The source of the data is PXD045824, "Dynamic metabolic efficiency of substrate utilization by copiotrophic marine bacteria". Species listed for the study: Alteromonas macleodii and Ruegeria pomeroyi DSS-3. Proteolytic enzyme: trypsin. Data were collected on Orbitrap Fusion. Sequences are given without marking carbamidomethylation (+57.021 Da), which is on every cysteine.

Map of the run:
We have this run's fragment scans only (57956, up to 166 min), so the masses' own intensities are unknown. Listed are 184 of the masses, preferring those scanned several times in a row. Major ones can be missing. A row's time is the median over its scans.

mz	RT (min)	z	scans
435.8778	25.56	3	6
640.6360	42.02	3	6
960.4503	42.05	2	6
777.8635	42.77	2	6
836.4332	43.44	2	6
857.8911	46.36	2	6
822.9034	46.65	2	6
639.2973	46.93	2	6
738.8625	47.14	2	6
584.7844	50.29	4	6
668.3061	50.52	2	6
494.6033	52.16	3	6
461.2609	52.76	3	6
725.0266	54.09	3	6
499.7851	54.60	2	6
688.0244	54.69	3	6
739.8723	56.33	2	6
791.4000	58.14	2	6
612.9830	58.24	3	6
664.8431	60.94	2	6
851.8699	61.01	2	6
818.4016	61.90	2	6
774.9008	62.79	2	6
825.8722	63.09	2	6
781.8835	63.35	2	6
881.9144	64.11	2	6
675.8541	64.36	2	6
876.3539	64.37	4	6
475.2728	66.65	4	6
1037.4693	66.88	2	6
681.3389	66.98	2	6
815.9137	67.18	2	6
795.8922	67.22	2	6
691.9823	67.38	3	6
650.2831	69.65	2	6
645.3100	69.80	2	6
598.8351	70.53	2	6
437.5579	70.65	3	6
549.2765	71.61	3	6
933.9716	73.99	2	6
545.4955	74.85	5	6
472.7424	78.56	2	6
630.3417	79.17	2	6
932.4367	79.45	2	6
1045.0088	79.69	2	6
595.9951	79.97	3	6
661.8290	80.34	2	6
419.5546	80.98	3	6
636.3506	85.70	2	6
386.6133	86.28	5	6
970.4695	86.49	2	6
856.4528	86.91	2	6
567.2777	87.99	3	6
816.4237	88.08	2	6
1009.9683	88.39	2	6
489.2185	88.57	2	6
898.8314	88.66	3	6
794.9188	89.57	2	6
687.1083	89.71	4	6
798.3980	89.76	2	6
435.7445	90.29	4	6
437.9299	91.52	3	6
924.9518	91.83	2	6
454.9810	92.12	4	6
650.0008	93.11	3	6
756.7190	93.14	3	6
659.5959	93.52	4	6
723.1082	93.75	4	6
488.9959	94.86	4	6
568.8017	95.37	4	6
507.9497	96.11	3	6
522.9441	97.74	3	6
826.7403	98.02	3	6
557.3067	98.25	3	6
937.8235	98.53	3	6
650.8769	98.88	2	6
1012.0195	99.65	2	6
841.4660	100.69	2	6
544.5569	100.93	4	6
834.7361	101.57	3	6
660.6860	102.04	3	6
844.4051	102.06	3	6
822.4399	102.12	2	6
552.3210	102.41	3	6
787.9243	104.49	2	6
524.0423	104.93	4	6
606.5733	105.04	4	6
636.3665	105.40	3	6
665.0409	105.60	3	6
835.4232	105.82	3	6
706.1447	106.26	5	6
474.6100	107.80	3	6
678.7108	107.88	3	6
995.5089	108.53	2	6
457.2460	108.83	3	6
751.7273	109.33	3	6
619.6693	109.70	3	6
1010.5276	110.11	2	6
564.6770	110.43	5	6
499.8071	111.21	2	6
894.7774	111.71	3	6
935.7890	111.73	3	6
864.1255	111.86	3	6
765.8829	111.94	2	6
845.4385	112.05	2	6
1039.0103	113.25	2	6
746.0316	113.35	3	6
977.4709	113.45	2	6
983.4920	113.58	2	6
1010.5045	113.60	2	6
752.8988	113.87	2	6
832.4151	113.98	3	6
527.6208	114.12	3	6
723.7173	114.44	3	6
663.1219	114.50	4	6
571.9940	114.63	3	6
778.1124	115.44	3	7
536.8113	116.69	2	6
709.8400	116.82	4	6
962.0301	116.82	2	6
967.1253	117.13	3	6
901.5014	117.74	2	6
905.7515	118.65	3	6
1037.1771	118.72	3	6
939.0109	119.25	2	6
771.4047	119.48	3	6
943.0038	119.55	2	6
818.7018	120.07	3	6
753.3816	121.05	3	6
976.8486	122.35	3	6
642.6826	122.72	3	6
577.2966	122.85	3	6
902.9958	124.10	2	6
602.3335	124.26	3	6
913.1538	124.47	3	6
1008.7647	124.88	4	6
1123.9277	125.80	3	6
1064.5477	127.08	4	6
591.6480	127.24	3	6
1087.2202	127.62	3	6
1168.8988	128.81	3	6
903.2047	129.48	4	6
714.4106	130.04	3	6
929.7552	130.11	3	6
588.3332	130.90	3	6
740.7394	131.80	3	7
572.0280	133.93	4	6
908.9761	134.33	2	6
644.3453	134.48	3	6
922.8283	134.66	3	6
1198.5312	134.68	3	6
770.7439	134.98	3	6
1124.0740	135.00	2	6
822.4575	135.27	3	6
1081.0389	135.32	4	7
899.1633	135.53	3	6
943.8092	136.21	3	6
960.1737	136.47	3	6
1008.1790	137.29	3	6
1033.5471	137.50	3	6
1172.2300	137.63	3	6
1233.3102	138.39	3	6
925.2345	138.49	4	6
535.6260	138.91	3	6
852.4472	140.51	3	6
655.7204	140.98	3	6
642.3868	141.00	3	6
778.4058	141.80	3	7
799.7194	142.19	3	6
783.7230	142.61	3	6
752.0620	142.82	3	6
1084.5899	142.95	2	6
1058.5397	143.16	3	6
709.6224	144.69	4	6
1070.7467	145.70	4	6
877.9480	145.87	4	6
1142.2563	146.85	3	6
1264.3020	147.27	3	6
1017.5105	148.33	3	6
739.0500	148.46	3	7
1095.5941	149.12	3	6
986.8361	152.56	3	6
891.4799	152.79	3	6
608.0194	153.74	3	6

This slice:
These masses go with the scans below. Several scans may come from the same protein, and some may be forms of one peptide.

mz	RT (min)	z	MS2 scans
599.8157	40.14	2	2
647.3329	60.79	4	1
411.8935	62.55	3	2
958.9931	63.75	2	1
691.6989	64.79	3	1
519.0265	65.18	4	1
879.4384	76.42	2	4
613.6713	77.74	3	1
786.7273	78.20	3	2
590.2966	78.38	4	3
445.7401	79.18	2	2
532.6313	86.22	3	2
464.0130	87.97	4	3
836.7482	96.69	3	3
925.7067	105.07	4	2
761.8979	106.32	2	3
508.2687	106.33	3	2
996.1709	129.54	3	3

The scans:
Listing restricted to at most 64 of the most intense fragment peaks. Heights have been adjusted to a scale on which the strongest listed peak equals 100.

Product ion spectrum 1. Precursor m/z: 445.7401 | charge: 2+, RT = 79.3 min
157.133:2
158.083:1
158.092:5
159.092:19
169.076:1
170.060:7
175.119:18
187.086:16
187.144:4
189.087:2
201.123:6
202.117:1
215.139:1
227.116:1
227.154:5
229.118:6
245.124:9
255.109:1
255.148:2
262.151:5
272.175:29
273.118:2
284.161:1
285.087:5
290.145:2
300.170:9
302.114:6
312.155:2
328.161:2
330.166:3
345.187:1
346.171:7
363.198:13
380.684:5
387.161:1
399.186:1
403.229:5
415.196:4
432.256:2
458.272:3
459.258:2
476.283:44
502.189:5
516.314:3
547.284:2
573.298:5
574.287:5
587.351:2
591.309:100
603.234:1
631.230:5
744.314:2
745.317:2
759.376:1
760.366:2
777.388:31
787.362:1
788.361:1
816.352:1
Interpreted peaks: y1 +R 175.119; y2 +S 262.151; y3 +T 363.198; y4 +L 476.283; y5 +D 591.309; y6 +W 777.388; b2 +LW 300.170; b3 +D 415.196; y1-NH3 158.092; y2-NH3 245.124; y3-H2O 345.187; y3-NH3 346.171; y4-H2O 458.272; y4-NH3 459.258; y5-H2O 573.298; y5-NH3 574.287; y6-H2O 759.376; y6-NH3 760.366; y6-NH3^2 380.684; a2 272.175; LT-CO internal 187.144; TS internal 189.087; DL-CO internal 201.123; LT internal 215.139; DL internal 229.118; WD internal 302.114; DLT-H2O internal 312.155; DLT internal 330.166; W immonium 159.092
Best match: LWDLTSR (confidence 99%)
Source protein: Argininosuccinate synthase (argG, Q5LWG3)
Further peaks fit a co-eluting peptide: DRDDELAILDR/3 at m/z 444.22, with y2 290.145; b3 387.161; y3 403.229; b4 502.189; y4 516.314; y5 587.351; b5 631.230; b6 744.314

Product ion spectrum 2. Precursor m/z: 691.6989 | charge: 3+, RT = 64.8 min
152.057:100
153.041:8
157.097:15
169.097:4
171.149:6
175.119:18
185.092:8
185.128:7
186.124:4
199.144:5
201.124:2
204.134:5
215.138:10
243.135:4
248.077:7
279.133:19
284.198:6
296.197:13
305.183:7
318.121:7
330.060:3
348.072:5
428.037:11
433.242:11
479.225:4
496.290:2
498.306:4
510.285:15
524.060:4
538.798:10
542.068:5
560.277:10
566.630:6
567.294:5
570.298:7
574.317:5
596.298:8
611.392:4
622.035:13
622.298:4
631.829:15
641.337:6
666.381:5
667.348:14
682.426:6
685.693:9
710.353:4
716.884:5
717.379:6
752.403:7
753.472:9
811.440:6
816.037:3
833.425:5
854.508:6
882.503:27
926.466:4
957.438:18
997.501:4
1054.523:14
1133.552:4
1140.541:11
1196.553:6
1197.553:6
Interpreted peaks: y2 +GK 204.134; y3 +T 305.183; y5 +GA 433.242; y6 +H 570.298; y7 +A 641.337; y9 +AV 811.440; y10 +D 926.466; y11 +A 997.501; y12 +G 1054.523; y13^2 +H 596.298; b4 498.306; b5 +I 611.392; b6 +A 682.426; b7 +A 753.472; b8 +E 882.503; b9^2 +H 510.285; b10^2 +G 538.798; b11^2 +A 574.317; b12^2 +D 631.829; b13^2 +A 667.348; b14^2 +V 716.884; b15^2 +A 752.403; y2-H2O 186.124; a8 854.508; parent-H2O^3 685.693
Best match: RLVEIAAEHGADAVAHGATGK (confidence 99%)
Source protein: Argininosuccinate synthase (argG, Q5LWG3)

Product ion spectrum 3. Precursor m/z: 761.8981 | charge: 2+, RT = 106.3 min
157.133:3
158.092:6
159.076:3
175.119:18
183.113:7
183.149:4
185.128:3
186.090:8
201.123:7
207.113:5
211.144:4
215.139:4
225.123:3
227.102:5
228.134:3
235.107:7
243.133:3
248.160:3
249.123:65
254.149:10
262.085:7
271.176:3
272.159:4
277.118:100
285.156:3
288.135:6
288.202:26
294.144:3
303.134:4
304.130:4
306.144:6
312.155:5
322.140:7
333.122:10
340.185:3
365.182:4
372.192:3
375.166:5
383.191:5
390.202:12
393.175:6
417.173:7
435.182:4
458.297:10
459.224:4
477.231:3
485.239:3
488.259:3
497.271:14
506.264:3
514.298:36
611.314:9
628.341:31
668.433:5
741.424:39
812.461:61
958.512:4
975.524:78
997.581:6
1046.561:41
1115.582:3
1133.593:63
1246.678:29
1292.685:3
Interpreted peaks: y1 +R 175.119; y2 +I 288.202; y4 +PE 514.298; y5 +N 628.341; y6 +L 741.424; y7 +A 812.461; y8 +Y 975.524; y9 +A 1046.561; y10 +S 1133.593; y11 +L 1246.678; b2 +FE 277.118; b3 +L 390.202; b4 +S 477.231; y1-NH3 158.092; y2-NH3 271.176; y4-NH3 497.271; y5-NH3 611.314; y10-H2O 1115.582; b3-H2O 372.192; b4-H2O 459.224; a2 249.123; AL-CO internal 157.133; SA internal 159.076; LS-H2O internal 183.113; AL internal 185.128; LS internal 201.123; AY-CO internal 207.113; EL-CO internal 215.139; EL-H2O internal 225.123; PE internal 227.102; LN internal 228.134; AY internal 235.107; EL internal 243.133; LSA-H2O internal 254.149; LSA internal 272.159; SAY-H2O internal 304.130; AYA internal 306.144; SAY internal 322.140; PEI internal 340.185; SAYA internal 393.175
Best match: FELSAYALNPEIR (confidence 99%)
Source protein: Argininosuccinate synthase (argG, Q5LWG3)

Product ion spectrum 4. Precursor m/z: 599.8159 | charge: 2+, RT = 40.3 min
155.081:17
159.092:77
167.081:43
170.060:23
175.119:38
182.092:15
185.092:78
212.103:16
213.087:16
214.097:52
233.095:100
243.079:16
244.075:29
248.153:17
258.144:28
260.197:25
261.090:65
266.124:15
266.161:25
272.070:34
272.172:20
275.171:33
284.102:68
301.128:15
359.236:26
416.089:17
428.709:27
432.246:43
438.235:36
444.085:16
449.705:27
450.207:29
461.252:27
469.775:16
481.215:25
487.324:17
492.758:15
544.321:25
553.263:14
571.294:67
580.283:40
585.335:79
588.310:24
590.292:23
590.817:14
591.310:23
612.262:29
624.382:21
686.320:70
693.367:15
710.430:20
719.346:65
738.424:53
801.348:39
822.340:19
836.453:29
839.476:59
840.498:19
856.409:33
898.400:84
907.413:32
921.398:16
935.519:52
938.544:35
Interpreted peaks: y2 +IK 260.197; y4 +QV 487.324; y5 +H 624.382; y6 +N 738.424; y7 +T 839.476; y8 +V 938.544; y8^2 469.775; b2 +EM 261.090; b2-H2O 243.079; a2 233.095; TNHQ internal 481.215
Best match: EMVTNHQVIK (confidence 99%)
Source protein: Type I secretion system ATPase (SPO3728, Q5LM36)

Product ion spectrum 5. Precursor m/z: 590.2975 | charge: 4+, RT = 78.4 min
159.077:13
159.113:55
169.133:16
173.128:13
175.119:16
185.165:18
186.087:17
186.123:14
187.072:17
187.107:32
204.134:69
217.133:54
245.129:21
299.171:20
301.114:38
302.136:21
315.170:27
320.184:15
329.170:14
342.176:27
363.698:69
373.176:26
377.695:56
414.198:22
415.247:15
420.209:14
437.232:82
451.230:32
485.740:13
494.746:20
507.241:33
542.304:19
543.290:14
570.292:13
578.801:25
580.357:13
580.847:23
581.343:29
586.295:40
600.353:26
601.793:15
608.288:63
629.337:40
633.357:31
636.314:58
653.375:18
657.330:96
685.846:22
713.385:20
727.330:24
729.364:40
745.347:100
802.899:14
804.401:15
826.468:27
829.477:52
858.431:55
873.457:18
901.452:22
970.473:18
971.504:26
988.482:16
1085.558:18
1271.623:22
Interpreted peaks: y2 +GK 204.134; y4 +SE 420.209; y5 +S 507.241; y6 +T 608.288; y7 +H 745.347; y7^2 373.176; y8 +L 858.431; y10 +NL 1085.558; y11^2 +A 578.801; y12 +D 1271.623; y12^2 636.314; y13^2 +V 685.846; y14^2 +S 729.364; y15^2 +F 802.899; b5 586.295; b6 +A 657.330; b6^2 329.170; b7^2 +P 377.695; b8 +F 901.452; b8^2 451.230; b9 +S 988.482; b9^2 494.746; b11^2 +VD 601.793; y2-H2O 186.123; y2-NH3 187.107; y7-H2O 727.330; y11-NH3^2 570.292; b9-H2O 970.473; b9-H2O^2 485.740; a6 629.337; a8 873.457; GE-CO internal 159.077; AN internal 186.087; GE internal 187.072; PF-CO internal 217.133; PF internal 245.129; ANL internal 299.171; DAN internal 301.114; SVD internal 302.136; DANL internal 414.198
Best match: DKRGEAPFSVDANLLHTSSEGK (confidence 99%)
Source protein: Argininosuccinate synthase (argG, Q5LWG3)

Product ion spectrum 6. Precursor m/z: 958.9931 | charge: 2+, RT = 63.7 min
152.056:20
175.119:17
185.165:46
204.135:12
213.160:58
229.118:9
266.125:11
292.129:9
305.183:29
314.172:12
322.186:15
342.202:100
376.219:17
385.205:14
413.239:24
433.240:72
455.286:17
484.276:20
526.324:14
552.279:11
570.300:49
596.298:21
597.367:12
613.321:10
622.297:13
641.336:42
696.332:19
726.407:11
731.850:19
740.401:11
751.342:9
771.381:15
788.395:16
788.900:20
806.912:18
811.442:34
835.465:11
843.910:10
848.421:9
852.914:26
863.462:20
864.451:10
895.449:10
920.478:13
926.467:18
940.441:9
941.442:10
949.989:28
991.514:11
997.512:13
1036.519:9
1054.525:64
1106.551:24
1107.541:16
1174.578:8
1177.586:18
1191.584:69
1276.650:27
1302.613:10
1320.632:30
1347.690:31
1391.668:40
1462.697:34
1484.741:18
Relative to scan 2, the neutral mass is about 156.10 Da lighter. The peaks in common include that scan's y5, y6, y7, y9, y10, y11, y12 and y13^2. Moved by the same mass: scan 2's b4 to 342.202 (b3 here), b5 to 455.286 (b4 here), b6 to 526.324 (b5 here), b7 to 597.367 (b6 here), b8 to 726.407 (b7 here).
Interpreted peaks: y2 +GK 204.135; y3 +T 305.183; y4 +A 376.219; y5 +G 433.240; y6 +H 570.300; y7 +A 641.336; y8 +V 740.401; y9 +A 811.442; y10 +D 926.467; y11 +A 997.512; y12 +G 1054.525; y13 +H 1191.584; y13^2 596.298; y14 +E 1320.632; y15 +A 1391.668; y15^2 696.332; y16 +A 1462.697; y16^2 731.850; y17^2 +I 788.395; y18^2 +E 852.914; b2 +LV 213.160; b3 +E 342.202; b4 +I 455.286; b5 +A 526.324; b6 +A 597.367; b7 +E 726.407; b8 +H 863.462; b9 +G 920.478; b10 +A 991.514; b11 +D 1106.551; b12 +A 1177.586; b13 +V 1276.650; b14 +A 1347.690; b15 +H 1484.741; b16^2 +G 771.381; b17^2 +A 806.912; y12-H2O 1036.519; y13-NH3 1174.578; y14-H2O 1302.613; y18-H2O^2 843.910; b18-H2O^2 848.421; a2 185.165; a8 835.465; parent-H2O^2 949.989; VE internal 229.118; HGA internal 266.125; EIA internal 314.172; EIAA internal 385.205; VEIA internal 413.239; y17^2 isotope 788.900
Best match: LVEIAAEHGADAVAHGATGK (confidence 99%)
Source protein: Argininosuccinate synthase (argG, Q5LWG3)

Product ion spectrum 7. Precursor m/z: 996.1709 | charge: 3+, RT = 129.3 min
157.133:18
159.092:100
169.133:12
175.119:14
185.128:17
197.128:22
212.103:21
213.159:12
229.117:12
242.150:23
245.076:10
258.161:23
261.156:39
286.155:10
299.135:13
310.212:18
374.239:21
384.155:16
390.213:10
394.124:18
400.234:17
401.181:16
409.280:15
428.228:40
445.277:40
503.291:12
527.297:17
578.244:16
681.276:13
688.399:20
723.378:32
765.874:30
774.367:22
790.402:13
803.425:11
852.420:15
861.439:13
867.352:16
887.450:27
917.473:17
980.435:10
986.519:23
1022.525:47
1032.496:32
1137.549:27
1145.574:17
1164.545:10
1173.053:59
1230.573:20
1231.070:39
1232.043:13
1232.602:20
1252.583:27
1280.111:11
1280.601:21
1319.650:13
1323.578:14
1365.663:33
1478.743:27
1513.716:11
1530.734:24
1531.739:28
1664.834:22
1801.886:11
Interpreted peaks: y2 +NK 261.156; y3 +L 374.239; y4 +A 445.277; y7 +GSV 688.399; y8 +D 803.425; y9 +N 917.473; y10 +D 1032.496; y11 +L 1145.574; y12 +S 1232.602; y13 +S 1319.650; y15 +PN 1530.734; y15^2 765.874; b2 +AL 185.128; b5 +YDD 578.244; b7 +PV 774.367; b8 +I 887.450; b9 +V 986.519; y15-NH3 1513.716; a2 157.133; PNS internal 299.135; PVI internal 310.212; YDD internal 394.124; PVIV internal 409.280; y15 isotope 1531.739
Best match: ALYDDPVIVILDEPNSSLDNDGSVALNK (confidence 99%)
Source protein: Type I secretion system ATPase (SPO3728, Q5LM36)
Further peaks fit a co-eluting peptide: AGIWVDPTGCQHWIIDDGLEGYLSQR/3 at m/z 996.14, with y1 175.119; b3 242.150; y3 390.213; b4 428.228; y4 503.291; b5 527.297; y6 723.378; y7 852.420; y9 1022.525; y10 1137.549; y11 1252.583; y12 1365.663; y13 1478.743; y14 1664.834; y15 1801.886

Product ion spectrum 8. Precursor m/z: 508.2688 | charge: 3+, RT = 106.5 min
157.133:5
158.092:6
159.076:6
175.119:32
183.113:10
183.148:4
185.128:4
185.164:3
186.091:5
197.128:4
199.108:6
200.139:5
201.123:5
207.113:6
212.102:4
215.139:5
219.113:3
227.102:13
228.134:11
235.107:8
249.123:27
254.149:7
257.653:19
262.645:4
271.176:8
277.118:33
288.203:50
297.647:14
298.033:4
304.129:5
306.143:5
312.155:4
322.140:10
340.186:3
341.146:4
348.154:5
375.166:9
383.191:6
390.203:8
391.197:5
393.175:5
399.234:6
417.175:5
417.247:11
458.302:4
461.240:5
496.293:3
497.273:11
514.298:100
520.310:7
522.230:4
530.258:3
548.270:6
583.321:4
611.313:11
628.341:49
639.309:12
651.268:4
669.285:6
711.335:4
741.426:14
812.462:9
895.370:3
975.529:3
The same neutral mass as scan 3, in a different charge state and at about the same time. The peaks in common include scan 3's b3, y1, y2, y4, y5, y6, y7 and y8.
Interpreted peaks: y1 +R 175.119; y2 +I 288.203; y3 +E 417.247; y4 +P 514.298; y4^2 257.653; y5 +N 628.341; y6 +L 741.426; y7 +A 812.462; y8 +Y 975.529; b2 +FE 277.118; b3 +L 390.203; b5 +SA 548.270; b6 +Y 711.335; y1-NH3 158.092; y2-NH3 271.176; y3-H2O 399.234; y4-H2O 496.293; y4-NH3 497.273; y5-NH3 611.313; b5-H2O 530.258; a2 249.123; AL-CO internal 157.133; SA internal 159.076; LS-H2O internal 183.113; AL internal 185.128; PE-CO internal 199.108; LN-CO internal 200.139; LS internal 201.123; AY-CO internal 207.113; NP internal 212.102; PE internal 227.102; LN internal 228.134; AY internal 235.107; SAY-H2O internal 304.129; AYA internal 306.143; SAY internal 322.140; PEI internal 340.186; NPE internal 341.146; SAYA internal 393.175
Best match: FELSAYALNPEIR (confidence 99%)
Source protein: Argininosuccinate synthase (argG, Q5LWG3)

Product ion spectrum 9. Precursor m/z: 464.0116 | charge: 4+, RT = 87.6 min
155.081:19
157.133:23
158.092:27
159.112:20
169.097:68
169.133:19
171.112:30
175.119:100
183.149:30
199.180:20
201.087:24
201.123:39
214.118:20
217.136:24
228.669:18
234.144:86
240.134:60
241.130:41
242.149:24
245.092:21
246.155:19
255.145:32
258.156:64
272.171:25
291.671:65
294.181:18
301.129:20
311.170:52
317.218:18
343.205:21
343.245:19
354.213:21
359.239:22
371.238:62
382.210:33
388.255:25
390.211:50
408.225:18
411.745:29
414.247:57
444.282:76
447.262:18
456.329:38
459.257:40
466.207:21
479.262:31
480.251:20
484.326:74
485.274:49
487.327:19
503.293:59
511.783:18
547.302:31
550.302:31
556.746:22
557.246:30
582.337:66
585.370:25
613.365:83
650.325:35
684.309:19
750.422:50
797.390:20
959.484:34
Interpreted peaks: y2 +SK 234.144; y4 +PI 444.282; y7^2 +HQI 411.745; y8^2 +A 447.262; y9^2 +E 511.783; y10^2 +A 547.302; b2 +TR 258.156; b3 +L 371.238; b4 +L 484.326; b5 +E 613.365; b10^3 390.211; b2-NH3 241.130; b3-NH3 354.213; a3 343.245; a4 456.329; a5 585.370; EAHQ internal 466.207
Best match: TRLLEFAEAHQIPISK (confidence 99%)
Source protein: Argininosuccinate synthase (argG, Q5LWG3)

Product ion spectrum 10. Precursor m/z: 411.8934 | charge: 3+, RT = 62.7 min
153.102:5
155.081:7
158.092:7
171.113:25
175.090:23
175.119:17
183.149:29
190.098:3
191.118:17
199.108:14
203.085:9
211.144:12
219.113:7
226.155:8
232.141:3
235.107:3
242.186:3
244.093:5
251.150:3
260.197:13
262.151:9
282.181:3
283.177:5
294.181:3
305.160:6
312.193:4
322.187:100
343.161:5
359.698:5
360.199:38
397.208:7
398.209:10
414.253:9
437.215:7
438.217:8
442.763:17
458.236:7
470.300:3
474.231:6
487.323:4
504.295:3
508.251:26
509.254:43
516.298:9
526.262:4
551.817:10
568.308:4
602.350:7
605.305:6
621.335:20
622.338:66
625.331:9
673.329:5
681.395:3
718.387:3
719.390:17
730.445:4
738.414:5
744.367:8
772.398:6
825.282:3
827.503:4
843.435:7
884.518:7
Interpreted peaks: y2 +LK 260.197; y4 +QV 487.323; y5 +D 602.350; y6 +K 730.445; y7 +P 827.503; y7^2 414.253; y8 +G 884.518; y8^2 442.763; y9^2 +F 516.298; y10^2 +A 551.817; b2 +MA 203.085; y2-H2O 242.186; y4-NH3 470.300; a2 175.090
Best match: MAFGPKDQVLK (confidence 99%)
Source protein: Type I secretion system ATPase (SPO3728, Q5LM36)

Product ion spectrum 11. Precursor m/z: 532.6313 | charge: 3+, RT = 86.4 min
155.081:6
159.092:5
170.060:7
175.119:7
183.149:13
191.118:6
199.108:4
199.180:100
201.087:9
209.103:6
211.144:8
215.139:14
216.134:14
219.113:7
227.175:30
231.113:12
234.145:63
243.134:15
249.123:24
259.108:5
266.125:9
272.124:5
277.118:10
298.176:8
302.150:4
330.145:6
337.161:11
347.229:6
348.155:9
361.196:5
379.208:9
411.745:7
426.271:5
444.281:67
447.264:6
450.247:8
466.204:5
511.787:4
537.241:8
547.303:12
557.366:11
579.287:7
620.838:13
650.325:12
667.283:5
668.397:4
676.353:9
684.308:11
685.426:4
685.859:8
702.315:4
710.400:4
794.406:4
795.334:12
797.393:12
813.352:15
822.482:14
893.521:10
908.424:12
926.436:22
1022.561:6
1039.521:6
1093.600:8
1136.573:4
Against scan 9, this peptide measures about 257.15 Da lighter. Recurring here: scan 9's y2, y4, y7^2, y8^2, y9^2 and y10^2. Shifted by that mass: scan 9's b4 to 227.175 (b2 here).
Interpreted peaks: y2 +SK 234.145; y3 +I 347.229; y4 +P 444.281; y5 +I 557.366; y6 +Q 685.426; y7 +H 822.482; y7^2 411.745; y8 +A 893.521; y8^2 447.264; y9 +E 1022.561; y9^2 511.787; y10 +A 1093.600; y10^2 547.303; y11^2 +F 620.838; b2 +LL 227.175; b9 1039.521; y2-H2O 216.134; y4-H2O 426.271; y6-NH3 668.397; y12-H2O^2 676.353; a2 199.180; IP-CO internal 183.149; FA-CO internal 191.118; AE internal 201.087; AH internal 209.103; IP internal 211.144; LE-CO internal 215.139; FA internal 219.113; LE internal 243.134; EF-CO internal 249.123; EF-H2O internal 259.108; HQ internal 266.125; AEA internal 272.124; EF internal 277.118; PIS internal 298.176; EFA-H2O internal 330.145; AHQ internal 337.161; EFA internal 348.155; HQI internal 379.208; AHQI internal 450.247; EAHQ internal 466.204
Best match: LLEFAEAHQIPISK (confidence 99%)
Source protein: Argininosuccinate synthase (argG, Q5LWG3)

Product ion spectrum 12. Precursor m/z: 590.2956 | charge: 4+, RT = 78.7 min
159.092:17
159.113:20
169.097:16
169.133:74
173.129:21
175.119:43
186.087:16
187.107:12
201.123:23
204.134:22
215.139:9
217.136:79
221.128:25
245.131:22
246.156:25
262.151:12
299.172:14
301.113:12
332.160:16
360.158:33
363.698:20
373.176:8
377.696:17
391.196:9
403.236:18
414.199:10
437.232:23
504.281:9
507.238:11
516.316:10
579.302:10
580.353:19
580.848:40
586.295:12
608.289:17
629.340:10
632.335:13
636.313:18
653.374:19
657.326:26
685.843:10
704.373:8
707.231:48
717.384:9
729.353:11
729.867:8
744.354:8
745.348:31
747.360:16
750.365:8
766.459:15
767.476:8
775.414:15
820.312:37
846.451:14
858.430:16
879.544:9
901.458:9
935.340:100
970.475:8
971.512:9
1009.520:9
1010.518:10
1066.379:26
Same precursor as scan 5 and at about the same time. Recurring here: that scan's y5, y6, y7, y7^2, y8, y12^2, y13^2 and y14^2.
Interpreted peaks: y2 +GK 204.134; y5 +SSE 507.238; y6 +T 608.289; y7 +H 745.348; y7^2 373.176; y8 +L 858.430; y9 +L 971.512; y12^2 +DAN 636.313; y13^2 +V 685.843; y14^2 +S 729.353; b5 586.295; b6 +A 657.326; b7^2 +P 377.696; b8 +F 901.458; y2-NH3 187.107; b9-H2O 970.475; a6 629.340
Best match: DKRGEAPFSVDANLLHTSSEGK (confidence 99%)
Source protein: Argininosuccinate synthase (argG, Q5LWG3)

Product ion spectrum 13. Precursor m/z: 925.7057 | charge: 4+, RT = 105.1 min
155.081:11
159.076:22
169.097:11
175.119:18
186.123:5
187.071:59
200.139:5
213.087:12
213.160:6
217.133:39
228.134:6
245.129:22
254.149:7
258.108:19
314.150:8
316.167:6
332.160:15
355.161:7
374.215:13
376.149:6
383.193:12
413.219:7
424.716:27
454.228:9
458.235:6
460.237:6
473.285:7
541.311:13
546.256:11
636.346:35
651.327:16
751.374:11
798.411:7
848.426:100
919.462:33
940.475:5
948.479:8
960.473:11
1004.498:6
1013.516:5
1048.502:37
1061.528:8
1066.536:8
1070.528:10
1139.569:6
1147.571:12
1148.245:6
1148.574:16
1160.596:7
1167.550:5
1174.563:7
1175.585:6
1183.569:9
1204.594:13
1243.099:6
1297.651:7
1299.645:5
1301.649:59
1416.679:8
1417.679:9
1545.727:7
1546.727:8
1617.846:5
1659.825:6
Interpreted peaks: y1 +R 175.119; y3 +AQ 374.215; y4 +V 473.285; y5 +Y 636.346; y6 +D 751.374; y7 +P 848.426; y7^2 424.716; y8 +A 919.462; y8^2 460.237; y9 +E 1048.502; y10 +V 1147.571; y11 +G 1204.594; y12 +P 1301.649; y12^2 651.327; y13 +D 1416.679; y14 +E 1545.727; b2 +GE 187.071; b3 +A 258.108; b4 +P 355.161; a2 159.076; PG internal 155.081; AP internal 169.097; GK internal 186.123; NL-CO internal 200.139; DP internal 213.087; VL internal 213.160; PF-CO internal 217.133; NL internal 228.134; PF internal 245.129; PGV internal 254.149; PFS-H2O internal 314.150; APF internal 316.167; PFS internal 332.160; PDY internal 376.149; PGVE internal 383.193; PGVEA internal 454.228; PFSVD internal 546.256; y10 isotope 1148.574; y13 isotope 1417.679; y14 isotope 1546.727
Best match: GEAPFSVDANLLHTSSEGKVLEDPGVEAPDYVAQR isolated at M+2 (confidence 85%) / anything else (confidence 15%)
Source protein: Argininosuccinate synthase (argG, Q5LWG3)

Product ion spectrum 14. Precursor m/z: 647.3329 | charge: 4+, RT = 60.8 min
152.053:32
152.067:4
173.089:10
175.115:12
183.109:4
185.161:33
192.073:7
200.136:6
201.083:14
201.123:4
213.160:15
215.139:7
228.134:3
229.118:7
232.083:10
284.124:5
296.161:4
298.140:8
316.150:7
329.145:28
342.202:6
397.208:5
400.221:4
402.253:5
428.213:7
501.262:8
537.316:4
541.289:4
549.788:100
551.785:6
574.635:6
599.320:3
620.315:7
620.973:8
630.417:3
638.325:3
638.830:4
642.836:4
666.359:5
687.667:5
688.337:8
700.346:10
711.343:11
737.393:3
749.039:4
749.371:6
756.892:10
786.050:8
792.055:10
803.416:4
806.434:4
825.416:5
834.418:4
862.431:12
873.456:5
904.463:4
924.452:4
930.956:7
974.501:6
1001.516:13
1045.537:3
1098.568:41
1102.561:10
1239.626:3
Relative to scan 6, this peptide measures about 669.33 Da heavier. The peaks in common include scan 6's b2 and b3. Moved by the same mass: that scan's y2 to 873.456 (y8 here), y3 to 974.501 (y9 here), y4 to 1045.537 (y10 here), y5 to 1102.561 (y11 here), y6 to 1239.626 (y12 here).
Interpreted peaks: y6 688.337; y8 +GK 873.456; y9 +T 974.501; y10 +A 1045.537; y11 +G 1102.561; y11^2 551.785; y12 +H 1239.626; y12^2 620.315; y18^2 862.431; y19^2 +H 930.956; y19^3 620.973; y21^3 +AE 687.667; y22^3 +A 711.343; y23^3 +I 749.039; y24^3 +E 792.055; b2 +LV 213.160; b3 +E 342.202; b13^2 638.830; y23^3 isotope 749.371
Best match: LVEIAAEHGADAVAHGATGKGNDQVR (confidence 99%)
Source protein: Argininosuccinate synthase (argG, Q5LWG3)

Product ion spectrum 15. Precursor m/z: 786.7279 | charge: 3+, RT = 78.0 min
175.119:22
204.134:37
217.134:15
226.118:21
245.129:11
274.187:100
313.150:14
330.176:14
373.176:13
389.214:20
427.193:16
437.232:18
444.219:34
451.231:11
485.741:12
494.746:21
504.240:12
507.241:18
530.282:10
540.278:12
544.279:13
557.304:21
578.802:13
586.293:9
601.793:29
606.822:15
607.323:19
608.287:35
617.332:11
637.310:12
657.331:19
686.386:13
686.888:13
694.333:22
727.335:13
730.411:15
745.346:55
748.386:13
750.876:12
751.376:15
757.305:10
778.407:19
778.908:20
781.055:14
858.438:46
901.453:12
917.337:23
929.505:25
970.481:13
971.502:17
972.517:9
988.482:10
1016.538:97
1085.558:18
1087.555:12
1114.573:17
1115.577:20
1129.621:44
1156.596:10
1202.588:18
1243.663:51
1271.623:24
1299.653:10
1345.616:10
Same neutral mass as scan 5, in a different charge state and at about the same time. The peaks in common include that scan's y5, y6, y7, y7^2, y8, y10, y11^2 and y12.
Interpreted peaks: y2 +GK 204.134; y5 +SSE 507.241; y6 +T 608.287; y7 +H 745.346; y7^2 373.176; y8 +L 858.438; y10 +NL 1085.558; y11 +A 1156.596; y11^2 578.802; y12 +D 1271.623; y21^3 748.386; b5 586.293; b6 +A 657.331; b8 +PF 901.453; b8^2 451.231; b9 +S 988.482; b9^2 494.746; b10 +V 1087.555; b10^2 544.279; b11 +D 1202.588; b11^2 601.793; b12^2 +A 637.310; b13^2 +N 694.333; b14^2 +L 750.876; y7-H2O 727.335; b2-H2O 226.118; b9-H2O 970.481; b9-H2O^2 485.741; parent-NH3^3 781.055; PF-CO internal 217.134; PF internal 245.129; b14^2 isotope 751.376
Best match: DKRGEAPFSVDANLLHTSSEGK (confidence 99%)
Source protein: Argininosuccinate synthase (argG, Q5LWG3)

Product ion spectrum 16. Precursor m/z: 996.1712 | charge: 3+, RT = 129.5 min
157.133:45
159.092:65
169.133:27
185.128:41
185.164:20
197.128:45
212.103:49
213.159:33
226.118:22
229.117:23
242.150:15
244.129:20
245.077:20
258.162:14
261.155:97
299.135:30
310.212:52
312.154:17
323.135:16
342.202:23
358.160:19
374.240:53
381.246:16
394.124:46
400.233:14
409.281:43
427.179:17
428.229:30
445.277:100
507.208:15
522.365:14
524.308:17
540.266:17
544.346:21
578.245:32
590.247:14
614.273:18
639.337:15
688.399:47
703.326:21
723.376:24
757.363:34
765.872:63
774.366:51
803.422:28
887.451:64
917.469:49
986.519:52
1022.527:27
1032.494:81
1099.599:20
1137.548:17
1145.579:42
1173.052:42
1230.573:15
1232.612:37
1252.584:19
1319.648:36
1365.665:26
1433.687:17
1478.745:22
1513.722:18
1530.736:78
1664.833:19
Same precursor as scan 7 and at about the same time. The peaks in common include that scan's y8, y9, y10, y11, y12, y13, y15 and y15^2.
Interpreted peaks: y2 +NK 261.155; y3 +L 374.240; y4 +A 445.277; y5 +V 544.346; y7 +GS 688.399; y8 +D 803.422; y9 +N 917.469; y10 +D 1032.494; y11 +L 1145.579; y12 +S 1232.612; y13 +S 1319.648; y14 +N 1433.687; y15 +P 1530.736; y15^2 765.872; b2 +AL 185.128; b5 +YDD 578.245; b7 +PV 774.366; b8 +I 887.451; b9 +V 986.519; b10 +I 1099.599; y2-NH3 244.129; y15-NH3 1513.722; y15-NH3^2 757.363; a2 157.133; PV-CO internal 169.133; VI-CO internal 185.164; PV internal 197.128; PN internal 212.103; VI internal 213.159; LD internal 229.117; DE internal 245.077; PNS internal 299.135; PVI internal 310.212; DPV internal 312.154; ILD internal 342.202; LDE internal 358.160; YDD internal 394.124; PVIV internal 409.281; DDPV internal 427.179; LYDD internal 507.208; PVIVI internal 522.365; PNSSLD internal 614.273
Best match: ALYDDPVIVILDEPNSSLDNDGSVALNK (confidence 99%)
Source protein: Type I secretion system ATPase (SPO3728, Q5LM36)
Further peaks fit a co-eluting peptide: AGIWVDPTGCQHWIIDDGLEGYLSQR/3 at m/z 996.14, with b3 242.150; b4 428.229; y6 723.376; y9 1022.527; y10 1137.548; y11 1252.584; y12 1365.665; y13 1478.745; y14 1664.833

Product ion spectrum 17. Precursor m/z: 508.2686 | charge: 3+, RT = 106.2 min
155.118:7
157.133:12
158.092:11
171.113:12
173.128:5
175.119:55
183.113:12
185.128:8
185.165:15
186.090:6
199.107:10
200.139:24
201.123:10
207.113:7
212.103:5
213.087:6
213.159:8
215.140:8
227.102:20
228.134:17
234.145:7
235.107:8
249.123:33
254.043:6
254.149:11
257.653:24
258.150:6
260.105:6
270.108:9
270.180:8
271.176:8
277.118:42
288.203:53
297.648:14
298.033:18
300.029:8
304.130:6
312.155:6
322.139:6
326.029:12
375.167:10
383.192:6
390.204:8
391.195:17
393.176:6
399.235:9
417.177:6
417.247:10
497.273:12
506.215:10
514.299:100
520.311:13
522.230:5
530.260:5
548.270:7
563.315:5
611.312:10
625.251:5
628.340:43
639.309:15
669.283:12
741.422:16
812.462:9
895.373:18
The same precursor as scan 8 and at about the same time. The peaks in common include scan 8's y1, y2, y3, y4, y4^2, y5, y6 and y7.
Interpreted peaks: y1 +R 175.119; y2 +I 288.203; y3 +E 417.247; y4 +P 514.299; y4^2 257.653; y5 +N 628.340; y6 +L 741.422; y7 +A 812.462; b2 +FE 277.118; b3 +L 390.204; b5 +SA 548.270; y1-NH3 158.092; y2-NH3 271.176; y3-H2O 399.235; y4-NH3 497.273; y5-NH3 611.312; b5-H2O 530.260; a2 249.123; AL-CO internal 157.133; LS-CO internal 173.128; LS-H2O internal 183.113; AL internal 185.128; PE-CO internal 199.107; LN-CO internal 200.139; LS internal 201.123; AY-CO internal 207.113; NP internal 212.103; PE internal 227.102; LN internal 228.134; AY internal 235.107; SAY-H2O internal 304.130; SAY internal 322.139; SAYA internal 393.176
Best match: FELSAYALNPEIR (confidence 99%)
Source protein: Argininosuccinate synthase (argG, Q5LWG3)

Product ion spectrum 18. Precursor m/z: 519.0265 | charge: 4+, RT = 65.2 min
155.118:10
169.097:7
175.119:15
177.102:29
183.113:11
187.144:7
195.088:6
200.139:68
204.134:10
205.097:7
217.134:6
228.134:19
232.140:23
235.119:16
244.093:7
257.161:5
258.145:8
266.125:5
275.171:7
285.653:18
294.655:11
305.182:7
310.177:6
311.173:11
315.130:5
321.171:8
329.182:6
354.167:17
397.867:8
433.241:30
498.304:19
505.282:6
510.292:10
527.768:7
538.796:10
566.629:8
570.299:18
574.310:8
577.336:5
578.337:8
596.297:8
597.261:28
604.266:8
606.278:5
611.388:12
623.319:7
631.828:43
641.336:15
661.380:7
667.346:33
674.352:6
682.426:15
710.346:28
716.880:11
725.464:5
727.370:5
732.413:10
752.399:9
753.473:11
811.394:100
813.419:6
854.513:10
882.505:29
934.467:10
The same neutral mass as scan 2, in a different charge state and at about the same time. The peaks in common include that scan's b14^2, b15^2, y2, y3, y5, y6, y7 and y13^2.
Interpreted peaks: y2 +GK 204.134; y3 +T 305.182; y5 +GA 433.241; y6 +H 570.299; y6^2 285.653; y7 +A 641.336; y7^2 321.171; y12^2 527.768; y13^2 +H 596.297; y13^3 397.867; b4 498.304; b5 +I 611.388; b6 +A 682.426; b8 +AE 882.505; b10^2 +HG 538.796; b11^2 +A 574.310; b12^2 +D 631.828; b13^2 +A 667.346; b14^2 +V 716.880; b15^2 +A 752.399; b17^3 +HG 566.629; a8 854.513; GAD internal 244.093; HGA internal 266.125; GADA internal 315.130
Best match: RLVEIAAEHGADAVAHGATGK (confidence 99%)
Source protein: Argininosuccinate synthase (argG, Q5LWG3)

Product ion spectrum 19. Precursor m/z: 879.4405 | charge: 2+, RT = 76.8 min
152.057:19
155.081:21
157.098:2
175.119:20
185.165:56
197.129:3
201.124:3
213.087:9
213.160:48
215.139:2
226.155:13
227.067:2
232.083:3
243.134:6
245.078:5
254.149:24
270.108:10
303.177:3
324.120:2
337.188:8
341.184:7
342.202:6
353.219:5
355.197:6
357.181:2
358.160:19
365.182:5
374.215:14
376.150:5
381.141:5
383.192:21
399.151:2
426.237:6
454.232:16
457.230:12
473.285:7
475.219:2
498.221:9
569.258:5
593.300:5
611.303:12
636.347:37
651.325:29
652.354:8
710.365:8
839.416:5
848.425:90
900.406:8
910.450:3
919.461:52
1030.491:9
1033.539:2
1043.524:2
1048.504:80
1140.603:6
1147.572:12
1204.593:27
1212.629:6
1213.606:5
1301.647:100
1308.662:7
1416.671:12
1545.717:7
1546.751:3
Interpreted peaks: y1 +R 175.119; y2 +Q 303.177; y3 +A 374.215; y4 +V 473.285; y5 +Y 636.347; y7 +PD 848.425; y8 +A 919.461; y9 +E 1048.504; y10 +V 1147.572; y11 +G 1204.593; y12 +P 1301.647; y12^2 651.325; y13 +D 1416.671; y14 +E 1545.717; b2 +VL 213.160; b3 +E 342.202; b4 +D 457.230; b6 +PG 611.303; b7 +V 710.365; b8 +E 839.416; b9 +A 910.450; y9-H2O 1030.491; a2 185.165; PG internal 155.081; GV internal 157.098; DP internal 213.087; LE-CO internal 215.139; ED-H2O internal 227.067; LE internal 243.134; ED internal 245.078; PGV internal 254.149; DPG internal 270.108; LED internal 358.160; PDY internal 376.150; PGVE internal 383.192; EDPG internal 399.151; PGVEA internal 454.232; PDYV internal 475.219
Best match: VLEDPGVEAPDYVAQR (confidence 99%)
Source protein: Argininosuccinate synthase (argG, Q5LWG3)

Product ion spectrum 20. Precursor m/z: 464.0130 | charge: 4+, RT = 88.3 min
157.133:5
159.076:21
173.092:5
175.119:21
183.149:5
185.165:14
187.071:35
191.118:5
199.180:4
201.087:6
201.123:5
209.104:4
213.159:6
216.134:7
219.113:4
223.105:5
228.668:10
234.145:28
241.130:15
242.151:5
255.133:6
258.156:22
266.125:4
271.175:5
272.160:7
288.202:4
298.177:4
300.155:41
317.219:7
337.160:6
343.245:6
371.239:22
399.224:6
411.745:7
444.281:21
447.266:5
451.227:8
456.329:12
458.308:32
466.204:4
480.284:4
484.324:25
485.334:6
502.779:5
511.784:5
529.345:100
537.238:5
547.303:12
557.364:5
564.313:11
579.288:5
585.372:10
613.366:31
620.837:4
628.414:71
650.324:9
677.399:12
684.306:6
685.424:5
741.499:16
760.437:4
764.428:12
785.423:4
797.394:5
The same precursor as scan 9. The peaks in common include scan 9's b4, b5, y2, y4, y7^2, y8^2, y9^2 and y10^2.
Interpreted peaks: y2 +SK 234.145; y4 +PI 444.281; y5 +I 557.364; y6 +Q 685.424; y7^2 +H 411.745; y8^2 +A 447.266; y9^2 +E 511.784; y10^2 +A 547.303; y11^2 +F 620.837; b2 +TR 258.156; b3 +L 371.239; b4 +L 484.324; b5 +E 613.366; b6 +F 760.437; y2-H2O 216.134; y9-H2O^2 502.779; b2-NH3 241.130; a3 343.245; a4 456.329; a5 585.372; PIS internal 298.177; AHQ internal 337.160; EAHQ internal 466.204
Best match: TRLLEFAEAHQIPISK (confidence 99%)
Source protein: Argininosuccinate synthase (argG, Q5LWG3)

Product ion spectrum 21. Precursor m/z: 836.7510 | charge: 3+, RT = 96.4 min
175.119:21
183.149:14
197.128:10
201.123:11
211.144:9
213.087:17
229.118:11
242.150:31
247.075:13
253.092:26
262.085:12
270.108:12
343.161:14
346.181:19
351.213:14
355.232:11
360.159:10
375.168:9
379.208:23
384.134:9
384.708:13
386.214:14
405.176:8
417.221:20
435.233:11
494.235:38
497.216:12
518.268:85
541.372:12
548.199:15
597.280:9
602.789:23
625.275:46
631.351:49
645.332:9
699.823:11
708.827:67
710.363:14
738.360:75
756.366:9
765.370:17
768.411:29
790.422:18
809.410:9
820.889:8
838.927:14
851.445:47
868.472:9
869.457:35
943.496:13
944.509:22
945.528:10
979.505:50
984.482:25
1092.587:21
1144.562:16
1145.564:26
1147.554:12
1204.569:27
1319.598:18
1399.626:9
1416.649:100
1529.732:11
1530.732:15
Interpreted peaks: y1 +R 175.119; y4 +GGG 346.181; y5 +A 417.221; y6 +T 518.268; y7 +I 631.351; y8 +H 768.411; y8^2 384.708; y9 +T 869.457; y9^2 435.233; y10 +D 984.482; y11 +Y 1147.554; y12 +G 1204.569; y12^2 602.789; y13 +D 1319.598; y14 +P 1416.649; y14^2 708.827; y15 +L 1529.732; y15^2 765.370; b3 +AAV 242.150; b4 +H 379.208; b5 +D 494.235; b6 +M 625.275; b7 +I 738.360; b8 +L 851.445; b9 +Q 979.505; b10 +L 1092.587; y14-NH3 1399.626; y14-H2O^2 699.823; y15-H2O^2 756.366; y16-NH3^2 820.889; a4 351.213; a6 597.280; a7 710.363; LP-CO internal 183.149; LP internal 211.144; PD internal 213.087; DM internal 247.075; HD internal 253.092; PDG internal 270.108; ILQ internal 355.232; DMI internal 360.159; HDM internal 384.134; HDMI internal 497.216; PDGYD internal 548.199; y15 isotope 1530.732
Best match: AAVHDMILQLPDGYDTHITAGGGR (confidence 99%)
Source protein: Type I secretion system ATPase (SPO3728, Q5LM36)

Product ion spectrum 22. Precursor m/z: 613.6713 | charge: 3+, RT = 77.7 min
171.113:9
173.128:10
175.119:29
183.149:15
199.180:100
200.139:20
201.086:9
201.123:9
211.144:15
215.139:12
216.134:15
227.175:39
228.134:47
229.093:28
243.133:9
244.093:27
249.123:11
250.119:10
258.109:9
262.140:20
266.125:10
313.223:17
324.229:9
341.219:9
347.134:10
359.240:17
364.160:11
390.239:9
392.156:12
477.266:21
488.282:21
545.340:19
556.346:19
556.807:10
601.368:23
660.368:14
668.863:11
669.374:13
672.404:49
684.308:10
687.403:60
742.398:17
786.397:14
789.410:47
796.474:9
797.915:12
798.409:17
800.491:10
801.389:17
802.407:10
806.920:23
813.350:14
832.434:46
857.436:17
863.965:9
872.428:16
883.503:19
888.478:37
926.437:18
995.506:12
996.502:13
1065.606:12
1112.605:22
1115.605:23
Against scan 11, this peptide measures about 243.12 Da heavier. The peaks in common include scan 11's b2. Moved by the same mass, divided by the ion's charge: scan 11's y2 to 477.266 (y4 here), y4 to 687.403 (y6 here), y5 to 800.491 (y7 here), y7 to 1065.606 (y9 here), y10^2 to 668.863 (y12^2 here).
Interpreted peaks: y2 +DK 262.140; y3 +K 390.239; y4 +S 477.266; y6 +PI 687.403; y7 +I 800.491; y9 +HQ 1065.606; y12^2 +AEA 668.863; y13^2 +F 742.398; y14^2 +E 806.920; b2 +LL 227.175; y14-H2O^2 797.915; y14-NH3^2 798.409; a2 199.180; IPI internal 324.229
Best match: LLEFAEAHQIPISKDK (confidence 99%)
Source protein: Argininosuccinate synthase (argG, Q5LWG3)
Further peaks fit a co-eluting peptide: GGNYCALEALR/2 at m/z 612.30, with y1 175.119; b3 229.093; y3 359.240; b4 392.156; y4 488.282; y5 601.368; y6 672.404; y7 832.434

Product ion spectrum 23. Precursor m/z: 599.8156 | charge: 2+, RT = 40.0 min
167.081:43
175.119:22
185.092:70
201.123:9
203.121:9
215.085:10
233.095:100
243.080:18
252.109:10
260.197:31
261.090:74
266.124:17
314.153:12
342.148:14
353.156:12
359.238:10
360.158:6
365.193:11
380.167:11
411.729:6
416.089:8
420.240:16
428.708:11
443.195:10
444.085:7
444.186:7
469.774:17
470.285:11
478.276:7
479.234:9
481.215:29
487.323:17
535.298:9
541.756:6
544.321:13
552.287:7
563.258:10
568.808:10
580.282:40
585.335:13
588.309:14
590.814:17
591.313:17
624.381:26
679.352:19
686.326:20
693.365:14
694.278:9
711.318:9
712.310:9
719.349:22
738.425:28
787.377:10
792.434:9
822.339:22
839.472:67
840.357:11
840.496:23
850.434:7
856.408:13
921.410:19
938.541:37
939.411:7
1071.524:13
The same precursor as scan 4 and at about the same time. Recurring here: scan 4's b2, y2, y4, y5, y6, y7, y8 and y8^2.
Interpreted peaks: y2 +IK 260.197; y4 +QV 487.323; y5 +H 624.381; y6 +N 738.425; y7 +T 839.472; y7^2 420.240; y8 +V 938.541; y8^2 469.774; y9^2 +M 535.298; b2 +EM 261.090; b3 +V 360.158; b6 +TNH 712.310; y7-NH3^2 411.729; b2-H2O 243.080; b3-H2O 342.148; b4-H2O 443.195; a2 233.095; parent-H2O^2 590.814; VT internal 201.123; NH internal 252.109; HQ internal 266.124; TNH internal 353.156; HQV internal 365.193; NHQ internal 380.167; HQVI internal 478.276; NHQV internal 479.234; TNHQ internal 481.215; parent-H2O^2 isotope 591.313
Best match: EMVTNHQVIK (confidence 99%)
Source protein: Type I secretion system ATPase (SPO3728, Q5LM36)

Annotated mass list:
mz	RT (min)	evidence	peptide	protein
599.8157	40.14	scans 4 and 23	EMVTNHQVIK	Type I secretion system ATPase (Q5LM36)
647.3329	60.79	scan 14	LVEIAAEHGADAVAHGATGKGNDQVR	argG
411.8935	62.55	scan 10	MAFGPKDQVLK	Type I secretion system ATPase (Q5LM36)
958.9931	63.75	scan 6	LVEIAAEHGADAVAHGATGK	argG
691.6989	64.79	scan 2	RLVEIAAEHGADAVAHGATGK	argG
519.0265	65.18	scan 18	RLVEIAAEHGADAVAHGATGK	argG
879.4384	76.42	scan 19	VLEDPGVEAPDYVAQR	argG
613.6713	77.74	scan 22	LLEFAEAHQIPISKDK	argG
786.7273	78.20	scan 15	DKRGEAPFSVDANLLHTSSEGK	argG
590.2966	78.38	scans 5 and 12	DKRGEAPFSVDANLLHTSSEGK	argG
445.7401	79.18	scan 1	LWDLTSR	argG
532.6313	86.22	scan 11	LLEFAEAHQIPISK	argG
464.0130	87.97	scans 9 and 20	TRLLEFAEAHQIPISK	argG
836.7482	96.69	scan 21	AAVHDMILQLPDGYDTHITAGGGR	Type I secretion system ATPase (Q5LM36)
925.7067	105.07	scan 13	GEAPFSVDANLLHTSSEGKVLEDPGVEAPDYVAQR isolated at M+2	argG
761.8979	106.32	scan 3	FELSAYALNPEIR	argG
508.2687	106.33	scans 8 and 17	FELSAYALNPEIR	argG
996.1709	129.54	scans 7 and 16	ALYDDPVIVILDEPNSSLDNDGSVALNK	Type I secretion system ATPase (Q5LM36)

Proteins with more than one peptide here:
- Scans 1, 2, 3, 5, 6, 8, 9, 11, 12, 13, 14, 15, 17, 18, 19, 20 and 22: 11 peptides of Argininosuccinate synthase (argG, Q5LWG3). These scans cover residues 104-143 and 150-210 of its 409 residues.
- Scans 4, 7, 10, 16, 21 and 23: 4 peptides of Type I secretion system ATPase (SPO3728, Q5LM36). These scans cover residues 447-470, 484-511 and 548-568 of its 577 residues.